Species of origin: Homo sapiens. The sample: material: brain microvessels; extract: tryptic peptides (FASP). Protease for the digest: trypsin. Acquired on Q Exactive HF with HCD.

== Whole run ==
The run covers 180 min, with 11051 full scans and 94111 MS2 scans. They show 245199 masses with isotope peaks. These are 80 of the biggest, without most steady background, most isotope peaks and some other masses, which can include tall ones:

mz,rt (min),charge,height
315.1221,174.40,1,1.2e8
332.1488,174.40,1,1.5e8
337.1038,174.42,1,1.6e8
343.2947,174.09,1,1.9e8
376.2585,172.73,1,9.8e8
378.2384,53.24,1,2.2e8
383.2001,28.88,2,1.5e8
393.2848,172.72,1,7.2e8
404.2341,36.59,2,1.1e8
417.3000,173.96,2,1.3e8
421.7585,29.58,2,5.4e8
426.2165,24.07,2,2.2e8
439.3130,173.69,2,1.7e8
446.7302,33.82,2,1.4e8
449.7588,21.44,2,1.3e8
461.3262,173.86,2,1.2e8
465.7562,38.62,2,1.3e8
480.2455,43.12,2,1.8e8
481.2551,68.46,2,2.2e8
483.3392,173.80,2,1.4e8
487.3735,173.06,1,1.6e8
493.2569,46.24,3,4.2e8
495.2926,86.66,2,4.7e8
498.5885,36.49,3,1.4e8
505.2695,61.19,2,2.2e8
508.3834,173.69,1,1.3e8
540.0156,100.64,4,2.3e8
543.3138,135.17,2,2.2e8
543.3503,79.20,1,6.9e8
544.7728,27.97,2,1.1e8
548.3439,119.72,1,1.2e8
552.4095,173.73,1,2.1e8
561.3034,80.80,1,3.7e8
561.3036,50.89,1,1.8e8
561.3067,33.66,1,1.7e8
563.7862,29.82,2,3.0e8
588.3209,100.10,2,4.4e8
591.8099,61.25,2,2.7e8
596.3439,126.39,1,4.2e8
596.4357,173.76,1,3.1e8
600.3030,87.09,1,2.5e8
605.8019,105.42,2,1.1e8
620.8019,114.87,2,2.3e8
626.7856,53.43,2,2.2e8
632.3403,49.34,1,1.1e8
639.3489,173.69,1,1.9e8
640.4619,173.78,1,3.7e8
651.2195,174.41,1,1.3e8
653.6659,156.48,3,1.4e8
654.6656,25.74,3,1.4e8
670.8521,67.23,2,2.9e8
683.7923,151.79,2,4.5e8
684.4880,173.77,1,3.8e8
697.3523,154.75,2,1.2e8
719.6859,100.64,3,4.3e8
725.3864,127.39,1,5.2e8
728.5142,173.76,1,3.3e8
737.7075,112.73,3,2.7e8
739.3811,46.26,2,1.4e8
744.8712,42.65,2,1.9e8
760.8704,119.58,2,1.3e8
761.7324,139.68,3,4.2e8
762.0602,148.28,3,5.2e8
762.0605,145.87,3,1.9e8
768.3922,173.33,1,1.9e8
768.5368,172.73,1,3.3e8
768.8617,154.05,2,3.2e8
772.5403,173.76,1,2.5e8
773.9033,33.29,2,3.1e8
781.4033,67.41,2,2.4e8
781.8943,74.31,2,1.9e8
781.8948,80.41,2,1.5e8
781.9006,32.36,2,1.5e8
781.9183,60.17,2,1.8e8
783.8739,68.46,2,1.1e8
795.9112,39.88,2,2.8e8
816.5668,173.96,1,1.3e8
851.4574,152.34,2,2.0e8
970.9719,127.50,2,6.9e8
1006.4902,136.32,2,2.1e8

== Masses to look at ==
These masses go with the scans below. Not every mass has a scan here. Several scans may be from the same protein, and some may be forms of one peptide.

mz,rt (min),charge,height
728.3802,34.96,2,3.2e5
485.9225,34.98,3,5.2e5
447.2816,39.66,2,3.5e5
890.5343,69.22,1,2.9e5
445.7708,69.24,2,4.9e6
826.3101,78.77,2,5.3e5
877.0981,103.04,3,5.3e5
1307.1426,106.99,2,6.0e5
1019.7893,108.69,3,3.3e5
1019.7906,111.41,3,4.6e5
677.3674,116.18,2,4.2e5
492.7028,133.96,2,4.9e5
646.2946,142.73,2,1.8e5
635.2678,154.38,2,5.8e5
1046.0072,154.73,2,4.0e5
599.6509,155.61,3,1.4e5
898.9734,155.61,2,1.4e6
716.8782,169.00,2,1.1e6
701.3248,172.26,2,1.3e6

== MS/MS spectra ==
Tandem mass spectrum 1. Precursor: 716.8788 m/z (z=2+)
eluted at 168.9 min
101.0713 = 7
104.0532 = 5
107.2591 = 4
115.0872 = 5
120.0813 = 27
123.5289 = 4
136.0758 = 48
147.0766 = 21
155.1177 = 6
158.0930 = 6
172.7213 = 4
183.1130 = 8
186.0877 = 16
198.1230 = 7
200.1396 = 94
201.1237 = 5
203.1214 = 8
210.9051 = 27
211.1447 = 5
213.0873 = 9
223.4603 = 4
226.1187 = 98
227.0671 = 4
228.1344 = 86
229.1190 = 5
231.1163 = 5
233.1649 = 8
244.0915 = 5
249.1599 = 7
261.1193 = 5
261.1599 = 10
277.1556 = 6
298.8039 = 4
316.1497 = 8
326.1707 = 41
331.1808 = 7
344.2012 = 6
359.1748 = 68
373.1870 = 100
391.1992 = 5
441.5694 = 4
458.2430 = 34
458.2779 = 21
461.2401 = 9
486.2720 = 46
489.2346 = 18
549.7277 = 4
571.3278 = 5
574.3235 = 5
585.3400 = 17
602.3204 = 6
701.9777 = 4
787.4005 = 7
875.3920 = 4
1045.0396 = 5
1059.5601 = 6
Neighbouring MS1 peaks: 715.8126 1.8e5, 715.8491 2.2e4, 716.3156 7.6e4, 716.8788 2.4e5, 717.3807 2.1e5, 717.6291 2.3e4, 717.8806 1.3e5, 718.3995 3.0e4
Top hit: NIMVIPDLYLNAG (confidence 0.99)
Source protein: Glutamate dehydrogenase 1, mitochondrial (GLUD1, P00367)
Assigned peaks:
mz,ion
104.0532,immonium M
136.0758,immonium Y
147.0766,y2
200.1396,a2
228.1344,b2
244.0915,y3-NH3
261.1193,y3
326.1707,internal IPD
331.1808,a3
344.2012,internal IMV
359.1748,b3
391.1992,internal YLN
458.2430,b4
489.2346,internal PDLY
571.3278,b5
602.3204,internal PDLYL
1059.5601,b9

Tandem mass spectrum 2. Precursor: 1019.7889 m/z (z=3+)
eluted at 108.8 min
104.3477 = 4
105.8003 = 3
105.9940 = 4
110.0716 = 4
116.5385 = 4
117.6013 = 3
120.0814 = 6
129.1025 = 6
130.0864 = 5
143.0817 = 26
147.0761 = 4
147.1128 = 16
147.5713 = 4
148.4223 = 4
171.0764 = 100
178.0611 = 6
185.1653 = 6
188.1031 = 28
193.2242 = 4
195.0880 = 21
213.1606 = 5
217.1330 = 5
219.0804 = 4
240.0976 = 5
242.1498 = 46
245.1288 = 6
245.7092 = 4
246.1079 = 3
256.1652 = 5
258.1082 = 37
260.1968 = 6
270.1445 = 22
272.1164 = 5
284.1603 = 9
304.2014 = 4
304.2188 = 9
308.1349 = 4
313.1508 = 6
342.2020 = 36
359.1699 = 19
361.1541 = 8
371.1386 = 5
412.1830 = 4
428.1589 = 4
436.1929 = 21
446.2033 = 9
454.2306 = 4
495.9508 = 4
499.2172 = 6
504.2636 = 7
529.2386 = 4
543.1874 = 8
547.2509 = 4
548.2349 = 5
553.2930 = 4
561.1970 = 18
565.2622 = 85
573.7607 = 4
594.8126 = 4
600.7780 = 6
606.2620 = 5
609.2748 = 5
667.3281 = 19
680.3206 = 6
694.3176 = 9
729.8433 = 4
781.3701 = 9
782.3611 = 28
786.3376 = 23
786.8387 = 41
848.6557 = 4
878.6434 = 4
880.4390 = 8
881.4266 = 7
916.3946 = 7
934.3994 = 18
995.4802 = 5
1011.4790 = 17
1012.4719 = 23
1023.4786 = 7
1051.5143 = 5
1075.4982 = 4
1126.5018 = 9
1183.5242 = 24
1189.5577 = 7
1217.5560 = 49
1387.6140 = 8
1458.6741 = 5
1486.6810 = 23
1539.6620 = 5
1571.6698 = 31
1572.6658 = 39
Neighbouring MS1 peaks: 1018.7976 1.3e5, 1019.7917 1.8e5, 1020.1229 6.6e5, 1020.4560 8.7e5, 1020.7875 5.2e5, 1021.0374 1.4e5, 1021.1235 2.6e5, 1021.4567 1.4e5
Top hit: GHP(ox)GAP(ox)GPSGSP(ox)GLP(ox)GVP(ox)GSMGDMVNYDEIK (confidence 0.60); or GHP(ox)GAP(ox)GPSGSP(ox)GLP(ox)GVPGSM(ox)GDMVNYDEIK (confidence 0.15); or something unlisted (confidence 0.25)
Source protein: Collagen alpha-1(XVI) chain (COL16A1, Q07092), if the peptide is right
Assigned peaks for the first candidate:
mz,ion
110.0716,immonium H
129.1025,y1-H2O
130.0864,y1-NH3
147.1128,y1
195.0880,b2
240.0976,internal GSP(ox)-H2O
258.1082,internal GSP(ox)
260.1968,y2
270.1445,internal P(ox)GV
284.1603,internal P(ox)GL
308.1349,b3
412.1830,internal P(ox)GAP(ox)G
436.1929,b5
454.2306,internal P(ox)GLP(ox)G
499.2172,internal P(ox)GPSGS
504.2636,y4
553.2930,internal P(ox)GLP(ox)GV
561.1970,internal P(ox)GSMGD
606.2620,b7
609.2748,b14(2+)
667.3281,y5
694.3176,b16(2+)
781.3701,y6
786.3376,y14(2+)
786.8387,y14(2+) M+1
880.4390,y7
916.3946,b11-H2O
934.3994,b11
1011.4790,y8
1126.5018,y9
1183.5242,y10
1189.5577,a14
1217.5560,b14
1387.6140,b16
1486.6810,b17
1571.6698,y14
1572.6658,y14 M+1

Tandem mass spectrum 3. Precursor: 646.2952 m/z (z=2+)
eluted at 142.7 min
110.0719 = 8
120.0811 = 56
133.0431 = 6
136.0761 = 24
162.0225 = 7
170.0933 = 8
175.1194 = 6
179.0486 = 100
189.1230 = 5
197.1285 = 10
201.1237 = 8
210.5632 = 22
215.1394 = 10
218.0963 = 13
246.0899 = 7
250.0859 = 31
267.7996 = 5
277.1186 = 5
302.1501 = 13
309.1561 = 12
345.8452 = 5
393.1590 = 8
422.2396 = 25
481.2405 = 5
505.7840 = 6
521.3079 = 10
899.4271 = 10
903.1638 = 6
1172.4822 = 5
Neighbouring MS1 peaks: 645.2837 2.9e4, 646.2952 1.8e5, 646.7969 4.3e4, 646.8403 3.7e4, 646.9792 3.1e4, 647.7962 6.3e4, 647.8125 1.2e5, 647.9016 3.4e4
Top hit: NMFPPNLVEAC(cam) (confidence 0.70); or something unlisted (confidence 0.30)
Source protein: Excitatory amino acid transporter 1 (SLC1A3, P43003) (or a close relative), if the peptide is right
Assigned peaks:
mz,ion
120.0811,immonium F
133.0431,immonium C(cam)
179.0486,y1
218.0963,a2
246.0899,b2
250.0859,y2
309.1561,internal PPN
393.1590,b3
422.2396,internal PPNL
521.3079,internal PPNLV
899.4271,y8

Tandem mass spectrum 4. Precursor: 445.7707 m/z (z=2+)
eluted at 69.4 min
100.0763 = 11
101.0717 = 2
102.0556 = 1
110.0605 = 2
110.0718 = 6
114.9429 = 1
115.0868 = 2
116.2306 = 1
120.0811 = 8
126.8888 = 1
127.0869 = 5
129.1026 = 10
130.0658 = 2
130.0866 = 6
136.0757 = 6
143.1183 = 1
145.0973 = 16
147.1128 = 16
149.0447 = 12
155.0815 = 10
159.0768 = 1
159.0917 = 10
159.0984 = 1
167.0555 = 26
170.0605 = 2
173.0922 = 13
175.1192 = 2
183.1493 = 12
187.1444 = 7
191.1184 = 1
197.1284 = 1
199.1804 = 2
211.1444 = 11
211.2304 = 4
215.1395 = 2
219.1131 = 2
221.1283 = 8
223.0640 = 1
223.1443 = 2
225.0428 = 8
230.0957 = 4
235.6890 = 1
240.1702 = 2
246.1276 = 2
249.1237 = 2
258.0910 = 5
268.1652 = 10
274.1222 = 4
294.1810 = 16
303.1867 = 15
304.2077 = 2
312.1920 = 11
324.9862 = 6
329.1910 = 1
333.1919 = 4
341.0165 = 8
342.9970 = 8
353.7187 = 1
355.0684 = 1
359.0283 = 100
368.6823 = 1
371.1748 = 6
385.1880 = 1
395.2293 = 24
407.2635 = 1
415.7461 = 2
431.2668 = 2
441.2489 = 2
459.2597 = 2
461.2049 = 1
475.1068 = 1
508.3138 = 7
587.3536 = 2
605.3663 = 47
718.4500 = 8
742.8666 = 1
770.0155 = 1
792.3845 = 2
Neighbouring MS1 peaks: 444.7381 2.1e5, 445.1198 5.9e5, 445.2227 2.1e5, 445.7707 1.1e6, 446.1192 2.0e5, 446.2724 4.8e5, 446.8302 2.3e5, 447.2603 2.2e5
Top hit: ATLPITFK (confidence 0.99)
Source protein: Excitatory amino acid transporter 1 (SLC1A3, P43003) (or a close relative)
Assigned peaks:
mz,ion
120.0811,immonium F
129.1026,y1-H2O
130.0866,y1-NH3
145.0973,a2
147.1128,y1
155.0815,b2-H2O
173.0922,b2
268.1652,b3-H2O
294.1810,y2
303.1867,y5(2+)
312.1920,internal TLP
395.2293,y3
459.2597,internal PITF
508.3138,y4
587.3536,y5-H2O
605.3663,y5
718.4500,y6

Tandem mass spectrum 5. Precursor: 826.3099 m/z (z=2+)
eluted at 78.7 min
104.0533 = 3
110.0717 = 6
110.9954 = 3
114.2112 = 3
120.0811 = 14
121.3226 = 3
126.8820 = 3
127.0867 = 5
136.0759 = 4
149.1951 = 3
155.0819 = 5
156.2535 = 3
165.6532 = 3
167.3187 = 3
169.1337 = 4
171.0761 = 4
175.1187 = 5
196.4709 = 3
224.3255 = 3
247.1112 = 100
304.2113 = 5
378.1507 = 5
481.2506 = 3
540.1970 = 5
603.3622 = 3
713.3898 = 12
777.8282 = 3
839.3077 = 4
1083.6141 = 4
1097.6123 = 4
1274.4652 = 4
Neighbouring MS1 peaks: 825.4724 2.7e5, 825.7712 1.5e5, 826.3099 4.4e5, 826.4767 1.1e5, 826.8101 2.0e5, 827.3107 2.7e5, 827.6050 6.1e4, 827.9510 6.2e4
Top hit: AGHC(cam)NPSDC(cam)FGAMPM (confidence 0.85); or something unlisted (confidence 0.15)
Source protein: Collagen alpha-1(XVI) chain (COL16A1, Q07092)
Assigned peaks:
mz,ion
104.0533,immonium M
110.0717,immonium H
120.0811,immonium F
247.1112,y2
378.1507,y3
540.1970,b5
839.3077,b8
1274.4652,b12

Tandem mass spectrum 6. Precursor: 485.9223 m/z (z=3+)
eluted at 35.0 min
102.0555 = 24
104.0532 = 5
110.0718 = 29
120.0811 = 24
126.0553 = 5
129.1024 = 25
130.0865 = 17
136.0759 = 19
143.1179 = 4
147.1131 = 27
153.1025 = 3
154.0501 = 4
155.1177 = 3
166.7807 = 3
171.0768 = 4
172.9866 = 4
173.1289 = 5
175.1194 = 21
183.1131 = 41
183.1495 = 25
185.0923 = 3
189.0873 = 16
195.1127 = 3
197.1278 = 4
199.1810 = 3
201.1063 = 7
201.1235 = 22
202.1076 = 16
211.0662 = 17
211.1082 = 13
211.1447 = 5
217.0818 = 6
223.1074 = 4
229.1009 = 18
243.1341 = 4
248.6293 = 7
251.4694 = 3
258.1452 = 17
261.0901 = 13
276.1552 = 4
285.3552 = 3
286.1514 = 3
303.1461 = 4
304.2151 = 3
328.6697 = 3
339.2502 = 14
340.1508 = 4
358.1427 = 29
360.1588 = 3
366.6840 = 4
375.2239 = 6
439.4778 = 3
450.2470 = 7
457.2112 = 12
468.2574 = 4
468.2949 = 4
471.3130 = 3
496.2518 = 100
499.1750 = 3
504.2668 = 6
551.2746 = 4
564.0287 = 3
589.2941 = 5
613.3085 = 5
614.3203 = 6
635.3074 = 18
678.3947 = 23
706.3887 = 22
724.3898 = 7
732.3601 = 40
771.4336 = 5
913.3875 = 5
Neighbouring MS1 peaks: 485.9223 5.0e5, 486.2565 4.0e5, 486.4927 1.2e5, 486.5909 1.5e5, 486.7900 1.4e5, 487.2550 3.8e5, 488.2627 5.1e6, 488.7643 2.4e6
Top hit: EVERPLPMEVEK (confidence 0.99)
Source protein: Hepatoma-derived growth factor (HDGF, P51858)
Assigned peaks:
mz,ion
102.0555,a1
104.0532,immonium M
129.1024,y1-H2O
130.0865,y1-NH3
147.1131,y1
183.1495,internal PL-CO
201.1063,internal PM-CO
201.1235,a2
211.1082,b2-H2O
211.1447,internal PL
229.1009,internal PM
248.6293,b4-H2O(2+)
258.1452,y2-H2O
261.0901,internal ME
276.1552,y2
286.1514,internal ER
340.1508,b3-H2O
358.1427,internal PME
360.1588,internal MEV
366.6840,y6(2+)
375.2239,y3
457.2112,internal PMEV
496.2518,b4-H2O
504.2668,y4
614.3203,y10(2+)
635.3074,y5
706.3887,b6-H2O
732.3601,y6

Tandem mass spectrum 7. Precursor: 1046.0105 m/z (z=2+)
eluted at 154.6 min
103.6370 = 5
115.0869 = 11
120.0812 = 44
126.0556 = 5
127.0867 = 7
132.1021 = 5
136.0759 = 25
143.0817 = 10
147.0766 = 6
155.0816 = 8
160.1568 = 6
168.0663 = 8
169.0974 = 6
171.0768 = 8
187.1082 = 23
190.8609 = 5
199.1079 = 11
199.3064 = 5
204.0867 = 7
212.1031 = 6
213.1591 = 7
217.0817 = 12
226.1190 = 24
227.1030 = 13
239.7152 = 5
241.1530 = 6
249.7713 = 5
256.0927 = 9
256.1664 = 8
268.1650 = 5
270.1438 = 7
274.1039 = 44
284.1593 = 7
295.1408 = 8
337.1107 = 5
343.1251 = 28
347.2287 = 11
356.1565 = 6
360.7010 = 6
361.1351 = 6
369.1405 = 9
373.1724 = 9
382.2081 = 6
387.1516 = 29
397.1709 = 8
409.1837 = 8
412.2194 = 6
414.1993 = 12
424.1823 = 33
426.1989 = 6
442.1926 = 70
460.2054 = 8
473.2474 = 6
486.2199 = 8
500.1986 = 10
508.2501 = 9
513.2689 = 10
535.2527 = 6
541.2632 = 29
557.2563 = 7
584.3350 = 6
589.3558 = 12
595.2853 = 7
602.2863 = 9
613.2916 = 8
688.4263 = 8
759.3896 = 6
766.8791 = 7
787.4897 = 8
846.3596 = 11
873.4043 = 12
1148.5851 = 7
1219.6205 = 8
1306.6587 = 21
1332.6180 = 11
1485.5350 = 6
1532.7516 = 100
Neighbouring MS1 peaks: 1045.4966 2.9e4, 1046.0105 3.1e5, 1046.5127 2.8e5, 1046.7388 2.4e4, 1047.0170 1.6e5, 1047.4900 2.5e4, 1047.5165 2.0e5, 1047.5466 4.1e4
Top hit: VSEGSVPESADMDVVLESLK (confidence 0.98)
Source protein: Chaperone Ric-8A (RIC8A, Q9NPQ8)
Assigned peaks:
mz,ion
169.0974,b2-H2O
187.1082,b2
256.0927,internal SEG-H2O
274.1039,internal SEG
284.1593,internal SVP
347.2287,y3
361.1351,internal SEGS
373.1724,b4
442.1926,b5-H2O
460.2054,b5
500.1986,internal PESAD
541.2632,b6-H2O
589.3558,y5
688.4263,y6
766.8791,y14(2+)
787.4897,y7
1148.5851,y10
1219.6205,y11
1306.6587,y12
1532.7516,y14

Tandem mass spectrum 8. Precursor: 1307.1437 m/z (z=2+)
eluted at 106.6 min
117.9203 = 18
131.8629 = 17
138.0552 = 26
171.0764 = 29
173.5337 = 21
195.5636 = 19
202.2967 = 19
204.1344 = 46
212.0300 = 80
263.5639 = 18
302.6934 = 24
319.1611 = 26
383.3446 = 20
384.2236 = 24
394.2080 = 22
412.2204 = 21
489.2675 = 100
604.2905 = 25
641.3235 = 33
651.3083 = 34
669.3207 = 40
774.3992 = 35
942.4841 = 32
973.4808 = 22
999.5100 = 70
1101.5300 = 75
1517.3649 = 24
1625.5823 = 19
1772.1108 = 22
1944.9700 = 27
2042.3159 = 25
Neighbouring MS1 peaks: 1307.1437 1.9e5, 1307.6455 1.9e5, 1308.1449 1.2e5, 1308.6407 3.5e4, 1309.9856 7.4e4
Top hit: GPSGLP(ox)GSP(ox)GPP(ox)GPP(ox)GIQGPAGLDGLDGK (confidence 0.30); or something unlisted (confidence 0.70)
Source protein: Collagen alpha-1(XVI) chain (COL16A1, Q07092), if the peptide is right
Assigned peaks:
mz,ion
171.0764,internal P(ox)G
204.1344,y2
319.1611,y3
384.2236,a5
394.2080,b5-H2O
412.2204,b5
489.2675,y5
604.2905,y6
641.3235,a8
651.3083,b8-H2O
669.3207,b8
774.3992,y8
942.4841,y10
999.5100,y11
1101.5300,y24(2+)
1944.9700,y21

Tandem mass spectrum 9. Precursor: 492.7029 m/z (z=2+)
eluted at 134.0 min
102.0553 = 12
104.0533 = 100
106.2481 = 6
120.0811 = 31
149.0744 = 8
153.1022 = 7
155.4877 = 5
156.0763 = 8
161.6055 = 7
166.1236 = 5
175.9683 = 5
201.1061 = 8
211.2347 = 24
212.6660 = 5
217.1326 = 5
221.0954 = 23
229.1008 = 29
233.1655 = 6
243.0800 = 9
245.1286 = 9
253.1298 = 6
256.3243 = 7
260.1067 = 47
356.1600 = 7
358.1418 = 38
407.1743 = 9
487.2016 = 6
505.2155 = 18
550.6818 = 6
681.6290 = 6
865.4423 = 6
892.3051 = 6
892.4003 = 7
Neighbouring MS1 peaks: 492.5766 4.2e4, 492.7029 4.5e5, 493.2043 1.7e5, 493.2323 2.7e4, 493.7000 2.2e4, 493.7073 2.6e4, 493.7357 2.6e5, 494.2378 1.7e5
Top hit: MQFPMEMA (confidence 0.30); or something unlisted (confidence 0.70)
Source protein: Collagen alpha-1(XVI) chain (COL16A1, Q07092), if the peptide is right
Assigned peaks:
mz,ion
102.0553,immonium E
104.0533,immonium M
120.0811,immonium F
201.1061,internal PM-CO
217.1326,internal FP-CO
221.0954,y2
229.1008,internal PM
243.0800,b2-NH3
245.1286,internal FP
260.1067,b2
358.1418,internal PME
407.1743,b3
487.2016,b4-NH3
505.2155,internal FPME

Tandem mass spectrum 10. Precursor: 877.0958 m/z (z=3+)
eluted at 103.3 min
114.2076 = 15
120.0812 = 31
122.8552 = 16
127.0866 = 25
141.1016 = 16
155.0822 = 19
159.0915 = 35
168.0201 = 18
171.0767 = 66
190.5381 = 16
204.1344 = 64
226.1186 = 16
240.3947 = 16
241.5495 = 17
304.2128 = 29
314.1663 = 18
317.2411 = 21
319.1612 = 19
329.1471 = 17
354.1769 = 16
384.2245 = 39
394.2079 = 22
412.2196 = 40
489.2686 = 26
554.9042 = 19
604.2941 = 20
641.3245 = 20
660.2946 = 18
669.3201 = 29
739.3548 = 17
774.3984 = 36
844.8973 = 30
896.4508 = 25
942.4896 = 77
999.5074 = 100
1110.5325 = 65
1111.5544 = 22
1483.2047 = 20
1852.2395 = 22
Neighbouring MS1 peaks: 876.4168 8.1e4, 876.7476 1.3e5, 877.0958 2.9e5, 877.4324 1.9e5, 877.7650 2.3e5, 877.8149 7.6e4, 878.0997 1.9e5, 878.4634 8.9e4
Top hit: GPSGLP(ox)GSP(ox)GP(ox)P(ox)GPP(ox)GIQGPAGLDGLDGK (confidence 0.20); or GPSGLP(ox)GSP(ox)GPP(ox)GP(ox)P(ox)GIQGPAGLDGLDGK (confidence 0.15); or something unlisted (confidence 0.65)
Source protein: Collagen alpha-1(XVI) chain (COL16A1, Q07092), if the peptide is right
Assigned peaks for the first candidate:
mz,ion
127.0866,a2
155.0822,b2
171.0767,internal P(ox)G
204.1344,y2
226.1186,internal GPA
319.1612,y3
354.1769,internal QGPA
384.2245,a5
394.2079,b5-H2O
412.2196,b5
489.2686,y5
604.2941,y6
641.3245,a8
669.3201,b8
774.3984,y8
942.4896,y10
999.5074,y11

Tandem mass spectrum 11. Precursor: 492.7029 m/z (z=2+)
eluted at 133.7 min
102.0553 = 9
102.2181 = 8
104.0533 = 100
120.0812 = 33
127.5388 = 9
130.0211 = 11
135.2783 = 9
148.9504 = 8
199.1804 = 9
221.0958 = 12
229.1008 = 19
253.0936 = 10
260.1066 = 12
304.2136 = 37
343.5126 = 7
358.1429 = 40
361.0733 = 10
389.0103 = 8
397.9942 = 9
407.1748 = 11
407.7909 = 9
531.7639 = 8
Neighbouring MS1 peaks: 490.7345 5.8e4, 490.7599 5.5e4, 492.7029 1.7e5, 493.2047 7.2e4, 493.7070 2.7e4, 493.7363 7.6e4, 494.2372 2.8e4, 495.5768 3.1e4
Top hit: MQFPMEMA (confidence 0.30); or something unlisted (confidence 0.70)
Source protein: Collagen alpha-1(XVI) chain (COL16A1, Q07092), if the peptide is right
Assigned peaks:
mz,ion
102.0553,immonium E
104.0533,immonium M
120.0812,immonium F
221.0958,y2
229.1008,internal PM
260.1066,b2
358.1429,internal PME
407.1748,b3

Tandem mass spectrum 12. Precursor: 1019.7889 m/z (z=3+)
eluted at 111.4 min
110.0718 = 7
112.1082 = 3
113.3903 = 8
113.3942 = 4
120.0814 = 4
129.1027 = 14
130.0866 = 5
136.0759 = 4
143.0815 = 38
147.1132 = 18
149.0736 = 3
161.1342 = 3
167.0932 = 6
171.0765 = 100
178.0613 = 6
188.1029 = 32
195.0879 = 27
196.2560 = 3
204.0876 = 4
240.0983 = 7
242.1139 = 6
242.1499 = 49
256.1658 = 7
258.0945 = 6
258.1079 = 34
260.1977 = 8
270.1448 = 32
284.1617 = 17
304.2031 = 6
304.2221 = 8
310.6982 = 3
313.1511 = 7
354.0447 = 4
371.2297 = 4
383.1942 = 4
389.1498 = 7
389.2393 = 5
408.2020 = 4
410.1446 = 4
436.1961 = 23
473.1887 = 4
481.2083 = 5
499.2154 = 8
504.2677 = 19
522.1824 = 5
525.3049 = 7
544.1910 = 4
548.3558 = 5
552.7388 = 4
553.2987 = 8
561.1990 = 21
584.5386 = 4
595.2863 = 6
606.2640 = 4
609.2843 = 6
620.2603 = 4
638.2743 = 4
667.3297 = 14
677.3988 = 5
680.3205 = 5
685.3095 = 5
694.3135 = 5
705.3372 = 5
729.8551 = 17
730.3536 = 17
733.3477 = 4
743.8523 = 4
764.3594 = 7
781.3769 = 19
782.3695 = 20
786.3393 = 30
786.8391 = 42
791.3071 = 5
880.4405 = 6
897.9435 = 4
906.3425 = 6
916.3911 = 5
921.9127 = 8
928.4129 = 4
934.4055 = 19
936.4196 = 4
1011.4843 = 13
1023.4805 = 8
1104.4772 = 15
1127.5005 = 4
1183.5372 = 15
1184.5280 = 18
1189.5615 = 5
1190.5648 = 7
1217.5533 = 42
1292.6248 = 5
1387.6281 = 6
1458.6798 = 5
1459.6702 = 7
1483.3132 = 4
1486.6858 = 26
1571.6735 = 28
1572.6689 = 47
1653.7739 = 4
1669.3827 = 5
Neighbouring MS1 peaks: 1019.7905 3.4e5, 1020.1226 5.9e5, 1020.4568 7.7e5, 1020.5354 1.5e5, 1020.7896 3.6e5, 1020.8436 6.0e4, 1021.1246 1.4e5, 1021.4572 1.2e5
Top hit: GHP(ox)GAP(ox)GPSGSP(ox)GLP(ox)GVP(ox)GSMGDMVNYDEIK (confidence 0.60); or GHP(ox)GAP(ox)GPSGSP(ox)GLP(ox)GVPGSM(ox)GDMVNYDEIK (confidence 0.15); or something unlisted (confidence 0.25)
Source protein: Collagen alpha-1(XVI) chain (COL16A1, Q07092), if the peptide is right
Assigned peaks for the first candidate:
mz,ion
110.0718,immonium H
129.1027,y1-H2O
130.0866,y1-NH3
136.0759,immonium Y
147.1132,y1
167.0932,a2
195.0879,b2
240.0983,internal GSP(ox)-H2O
242.1139,internal P(ox)GA
258.1079,internal GSP(ox)
260.1977,y2
270.1448,internal P(ox)GV
284.1617,internal P(ox)GL
371.2297,y3-H2O
383.1942,internal P(ox)GVP(ox)
389.1498,internal P(ox)GSM
389.2393,y3
408.2020,a5
436.1961,b5
499.2154,internal P(ox)GPSGS
504.2677,y4
522.1824,internal NYDE
552.7388,b13(2+)
553.2987,internal P(ox)GLP(ox)GV
561.1990,internal P(ox)GSMGD
606.2640,b7
609.2843,b14(2+)
667.3297,y5
685.3095,b8-H2O
694.3135,b16(2+)
743.8523,b17(2+)
764.3594,y6-NH3
781.3769,y6
786.3393,y14(2+)
786.8391,y14(2+) M+1
880.4405,y7
916.3911,b11-H2O
934.4055,b11
1011.4843,y8
1104.4772,b13
1183.5372,y10
1189.5615,a14
1190.5648,a14 M+1
1217.5533,b14
1387.6281,b16
1486.6858,b17
1571.6735,y14
1572.6689,y14 M+1

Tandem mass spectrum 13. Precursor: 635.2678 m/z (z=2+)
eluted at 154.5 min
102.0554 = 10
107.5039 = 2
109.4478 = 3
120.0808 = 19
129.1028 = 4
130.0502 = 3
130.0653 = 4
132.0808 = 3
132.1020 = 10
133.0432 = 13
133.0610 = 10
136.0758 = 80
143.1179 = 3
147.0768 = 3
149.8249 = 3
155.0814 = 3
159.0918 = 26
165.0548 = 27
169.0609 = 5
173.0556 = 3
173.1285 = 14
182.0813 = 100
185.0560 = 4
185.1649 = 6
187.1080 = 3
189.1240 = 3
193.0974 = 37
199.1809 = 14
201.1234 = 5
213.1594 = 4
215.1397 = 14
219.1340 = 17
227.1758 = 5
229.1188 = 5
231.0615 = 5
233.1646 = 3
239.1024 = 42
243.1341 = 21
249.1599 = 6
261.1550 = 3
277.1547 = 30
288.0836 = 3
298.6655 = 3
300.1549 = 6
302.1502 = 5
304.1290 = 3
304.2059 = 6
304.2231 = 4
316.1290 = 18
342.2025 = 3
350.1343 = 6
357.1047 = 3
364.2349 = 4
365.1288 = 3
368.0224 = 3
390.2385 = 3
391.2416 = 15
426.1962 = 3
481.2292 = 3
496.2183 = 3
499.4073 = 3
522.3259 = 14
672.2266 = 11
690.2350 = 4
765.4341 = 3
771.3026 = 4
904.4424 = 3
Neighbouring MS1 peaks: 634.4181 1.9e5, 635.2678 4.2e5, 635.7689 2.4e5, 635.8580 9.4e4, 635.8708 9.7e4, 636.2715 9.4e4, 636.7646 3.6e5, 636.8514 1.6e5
Top hit: DDGSWEVIEGY (confidence 0.99)
Source protein: Glutamate dehydrogenase 1, mitochondrial (GLUD1, P00367) (or a close relative)
Assigned peaks:
mz,ion
102.0554,immonium E
136.0758,immonium Y
159.0918,immonium W
173.0556,internal DG
182.0813,y1
185.1649,internal VI-CO
201.1234,internal EV-CO
213.1594,internal VI
215.1397,internal IE-CO
229.1188,internal EV
231.0615,b2
239.1024,y2
243.1341,internal IE
288.0836,b3
300.1549,internal IEG
316.1290,internal WE
342.2025,internal EVI
350.1343,y3-H2O
357.1047,b4-H2O
481.2292,y4
672.2266,b6-H2O
690.2350,b6

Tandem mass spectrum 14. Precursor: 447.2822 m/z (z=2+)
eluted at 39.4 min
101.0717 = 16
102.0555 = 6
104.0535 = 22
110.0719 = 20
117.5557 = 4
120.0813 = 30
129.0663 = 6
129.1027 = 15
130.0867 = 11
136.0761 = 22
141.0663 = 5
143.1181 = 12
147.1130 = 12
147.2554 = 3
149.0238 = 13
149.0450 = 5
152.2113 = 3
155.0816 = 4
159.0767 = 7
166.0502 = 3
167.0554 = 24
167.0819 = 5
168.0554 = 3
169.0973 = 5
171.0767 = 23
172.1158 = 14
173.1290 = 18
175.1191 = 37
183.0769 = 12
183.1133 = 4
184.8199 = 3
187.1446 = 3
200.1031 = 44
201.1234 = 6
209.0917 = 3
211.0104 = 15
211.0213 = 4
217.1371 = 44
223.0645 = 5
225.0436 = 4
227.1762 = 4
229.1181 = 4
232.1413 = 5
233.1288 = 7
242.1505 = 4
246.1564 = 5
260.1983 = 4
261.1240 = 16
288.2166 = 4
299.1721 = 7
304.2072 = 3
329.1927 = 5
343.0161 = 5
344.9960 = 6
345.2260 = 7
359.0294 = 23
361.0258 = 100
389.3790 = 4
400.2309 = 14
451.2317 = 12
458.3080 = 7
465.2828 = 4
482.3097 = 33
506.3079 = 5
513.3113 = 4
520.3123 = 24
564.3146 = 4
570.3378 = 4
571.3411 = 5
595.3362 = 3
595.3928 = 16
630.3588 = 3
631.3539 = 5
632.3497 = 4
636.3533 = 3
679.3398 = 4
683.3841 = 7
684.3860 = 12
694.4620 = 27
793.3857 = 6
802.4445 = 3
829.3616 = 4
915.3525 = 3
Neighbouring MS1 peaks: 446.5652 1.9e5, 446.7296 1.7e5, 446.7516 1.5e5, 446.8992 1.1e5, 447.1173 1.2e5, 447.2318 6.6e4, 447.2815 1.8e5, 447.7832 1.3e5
Top hit: AQVLPPLR (confidence 0.90)
Source protein: Chaperone Ric-8A (RIC8A, Q9NPQ8)
Assigned peaks:
mz,ion
101.0717,immonium Q
175.1191,y1
183.0769,b2-NH3
200.1031,b2
299.1721,b3
465.2828,y4-NH3
482.3097,y4
595.3928,y5
694.4620,y6

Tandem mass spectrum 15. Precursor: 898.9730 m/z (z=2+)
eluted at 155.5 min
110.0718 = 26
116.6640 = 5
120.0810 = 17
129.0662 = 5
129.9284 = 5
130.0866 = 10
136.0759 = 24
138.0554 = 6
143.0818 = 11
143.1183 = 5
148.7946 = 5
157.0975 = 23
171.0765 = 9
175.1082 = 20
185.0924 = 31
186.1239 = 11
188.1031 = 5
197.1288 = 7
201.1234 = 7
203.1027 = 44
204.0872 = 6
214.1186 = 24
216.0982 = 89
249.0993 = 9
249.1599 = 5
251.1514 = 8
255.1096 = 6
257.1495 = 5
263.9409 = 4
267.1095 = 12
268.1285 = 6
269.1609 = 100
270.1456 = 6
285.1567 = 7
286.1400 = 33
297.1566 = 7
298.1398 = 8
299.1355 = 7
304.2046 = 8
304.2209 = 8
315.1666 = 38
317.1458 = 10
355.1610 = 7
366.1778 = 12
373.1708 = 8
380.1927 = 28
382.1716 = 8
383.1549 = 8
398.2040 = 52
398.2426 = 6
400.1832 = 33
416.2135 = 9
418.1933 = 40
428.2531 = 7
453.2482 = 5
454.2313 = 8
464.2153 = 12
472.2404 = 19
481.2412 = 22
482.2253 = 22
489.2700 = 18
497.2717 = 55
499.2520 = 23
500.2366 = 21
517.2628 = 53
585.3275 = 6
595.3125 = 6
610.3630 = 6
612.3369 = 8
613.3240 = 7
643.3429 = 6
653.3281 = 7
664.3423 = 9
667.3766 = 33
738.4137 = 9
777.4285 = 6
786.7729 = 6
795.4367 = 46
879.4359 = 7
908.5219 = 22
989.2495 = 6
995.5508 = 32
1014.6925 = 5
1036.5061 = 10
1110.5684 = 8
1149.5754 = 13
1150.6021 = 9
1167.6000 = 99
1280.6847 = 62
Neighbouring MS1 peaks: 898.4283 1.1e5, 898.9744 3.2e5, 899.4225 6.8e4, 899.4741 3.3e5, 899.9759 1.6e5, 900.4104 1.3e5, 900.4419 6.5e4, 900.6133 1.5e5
Top hit: TTTNVLGDSLGAGIVEHL (confidence 0.99)
Source protein: Excitatory amino acid transporter 1 (SLC1A3, P43003)
Assigned peaks:
mz,ion
110.0718,immonium H
129.0662,internal GA
175.1082,a2
185.0924,b2-H2O
186.1239,internal NV-CO
188.1031,internal TN-CO
201.1234,internal SL
203.1027,b2
214.1186,internal NV
216.0982,internal TN
249.0993,internal EH-H2O
251.1514,y2-H2O
267.1095,internal EH
269.1609,y2
286.1400,b3-H2O
297.1566,internal TNV-H2O
299.1355,internal TTN-H2O
315.1666,internal TNV
317.1458,internal TTN
366.1778,internal VEH
373.1708,internal LGDS
380.1927,y3-H2O
398.2040,y3
400.1832,b4-H2O
416.2135,internal TTNV
418.1933,b4
428.2531,internal TNVL
489.2700,y10-H2O(2+)
497.2717,y4
499.2520,b5-H2O
500.2366,b5-NH3
517.2628,b5
612.3369,b6-H2O
613.3240,b6-NH3
667.3766,y6
738.4137,y7
777.4285,y8-H2O
795.4367,y8
908.5219,y9
995.5508,y10
1167.6000,y12
1280.6847,y13

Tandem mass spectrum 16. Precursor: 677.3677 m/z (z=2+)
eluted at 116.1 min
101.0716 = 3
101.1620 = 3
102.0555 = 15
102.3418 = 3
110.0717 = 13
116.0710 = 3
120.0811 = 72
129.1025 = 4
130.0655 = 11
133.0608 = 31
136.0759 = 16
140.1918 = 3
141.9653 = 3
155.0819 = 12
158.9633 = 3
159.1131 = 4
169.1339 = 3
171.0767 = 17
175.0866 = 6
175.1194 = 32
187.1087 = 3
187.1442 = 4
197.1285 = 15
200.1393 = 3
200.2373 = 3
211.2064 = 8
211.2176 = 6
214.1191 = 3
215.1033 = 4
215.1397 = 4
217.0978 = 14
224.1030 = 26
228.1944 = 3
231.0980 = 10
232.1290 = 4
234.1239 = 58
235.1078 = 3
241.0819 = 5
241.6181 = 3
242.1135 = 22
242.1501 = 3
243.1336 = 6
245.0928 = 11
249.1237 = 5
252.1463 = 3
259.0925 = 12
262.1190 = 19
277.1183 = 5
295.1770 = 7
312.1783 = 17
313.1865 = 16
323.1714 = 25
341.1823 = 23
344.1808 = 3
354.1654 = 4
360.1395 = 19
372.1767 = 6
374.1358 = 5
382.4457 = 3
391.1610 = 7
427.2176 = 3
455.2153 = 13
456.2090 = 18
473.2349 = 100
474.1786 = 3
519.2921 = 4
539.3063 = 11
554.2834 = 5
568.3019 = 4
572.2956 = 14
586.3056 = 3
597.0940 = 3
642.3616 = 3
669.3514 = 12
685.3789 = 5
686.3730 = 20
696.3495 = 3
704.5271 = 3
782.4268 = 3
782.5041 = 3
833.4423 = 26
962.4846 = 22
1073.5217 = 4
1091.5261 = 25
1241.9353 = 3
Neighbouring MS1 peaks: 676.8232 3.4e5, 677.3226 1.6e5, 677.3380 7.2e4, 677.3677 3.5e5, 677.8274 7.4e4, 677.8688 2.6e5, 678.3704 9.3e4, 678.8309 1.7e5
Top hit: ITEELVPVPGSVN (confidence 0.99)
Source protein: Excitatory amino acid transporter 1 (SLC1A3, P43003)
Assigned peaks:
mz,ion
102.0555,immonium E
133.0608,y1
187.1442,a2
197.1285,b2-H2O
214.1191,y2-H2O
215.1033,y2-NH3
215.1397,b2
224.1030,internal PGS-H2O
232.1290,y2
242.1135,internal PGS
341.1823,internal VPGS
344.1808,b3
354.1654,internal EEL-H2O
360.1395,internal TEE
372.1767,internal EEL
455.2153,b4-H2O
456.2090,y5-NH3
473.2349,y5
554.2834,y6-H2O
568.3019,b5-H2O
572.2956,y6
586.3056,b5
669.3514,y7
685.3789,b6
782.4268,b7

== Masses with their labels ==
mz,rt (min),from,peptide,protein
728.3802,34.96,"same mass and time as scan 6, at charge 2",EVERPLPMEVEK,HDGF
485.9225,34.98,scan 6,EVERPLPMEVEK,HDGF
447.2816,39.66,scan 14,AQVLPPLR,RIC8A
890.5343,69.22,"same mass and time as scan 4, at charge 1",ATLPITFK,SLC1A3 (or a close relative)
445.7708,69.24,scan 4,ATLPITFK,SLC1A3 (or a close relative)
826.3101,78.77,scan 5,AGHC(cam)NPSDC(cam)FGAMPM,COL16A1
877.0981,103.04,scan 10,GPSGLP(ox)GSP(ox)GP(ox)P(ox)GPP(ox)GIQGPAGLDGLDGK (only a guess),"COL16A1, if the peptide is right"
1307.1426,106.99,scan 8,GPSGLP(ox)GSP(ox)GPP(ox)GPP(ox)GIQGPAGLDGLDGK (only a guess),"COL16A1, if the peptide is right"
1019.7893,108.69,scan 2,GHP(ox)GAP(ox)GPSGSP(ox)GLP(ox)GVP(ox)GSMGDMVNYDEIK (uncertain),"COL16A1, if the peptide is right"
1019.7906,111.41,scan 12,GHP(ox)GAP(ox)GPSGSP(ox)GLP(ox)GVP(ox)GSMGDMVNYDEIK (uncertain),"COL16A1, if the peptide is right"
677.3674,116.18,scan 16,ITEELVPVPGSVN,SLC1A3
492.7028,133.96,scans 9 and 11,MQFPMEMA (only a guess),"COL16A1, if the peptide is right"
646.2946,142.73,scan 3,NMFPPNLVEAC(cam) (uncertain),"SLC1A3 (or a close relative), if the peptide is right"
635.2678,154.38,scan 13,DDGSWEVIEGY,GLUD1 (or a close relative)
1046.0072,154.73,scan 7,VSEGSVPESADMDVVLESLK,RIC8A
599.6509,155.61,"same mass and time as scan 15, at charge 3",TTTNVLGDSLGAGIVEHL,SLC1A3
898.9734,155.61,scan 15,TTTNVLGDSLGAGIVEHL,SLC1A3
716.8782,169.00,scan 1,NIMVIPDLYLNAG,GLUD1
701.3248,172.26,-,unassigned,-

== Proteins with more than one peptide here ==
- Scans 1 and 13: 2 peptides of Glutamate dehydrogenase 1, mitochondrial (GLUD1, P00367). These scans cover residues 125-135 and 421-433 of its 558 residues. 1 of the peptides could also come from a close relative.
- Scans 4, 15 and 16: 3 peptides of Excitatory amino acid transporter 1 (SLC1A3, P43003). These scans cover residues 227-239, 367-374 and 480-497 of its 542 residues. 1 of the peptides could also come from a close relative. Scan 3 may belong here too.
- Scans 7 and 14: 2 peptides of Chaperone Ric-8A (RIC8A, Q9NPQ8). These scans cover residues 100-119 and 354-361 of its 531 residues.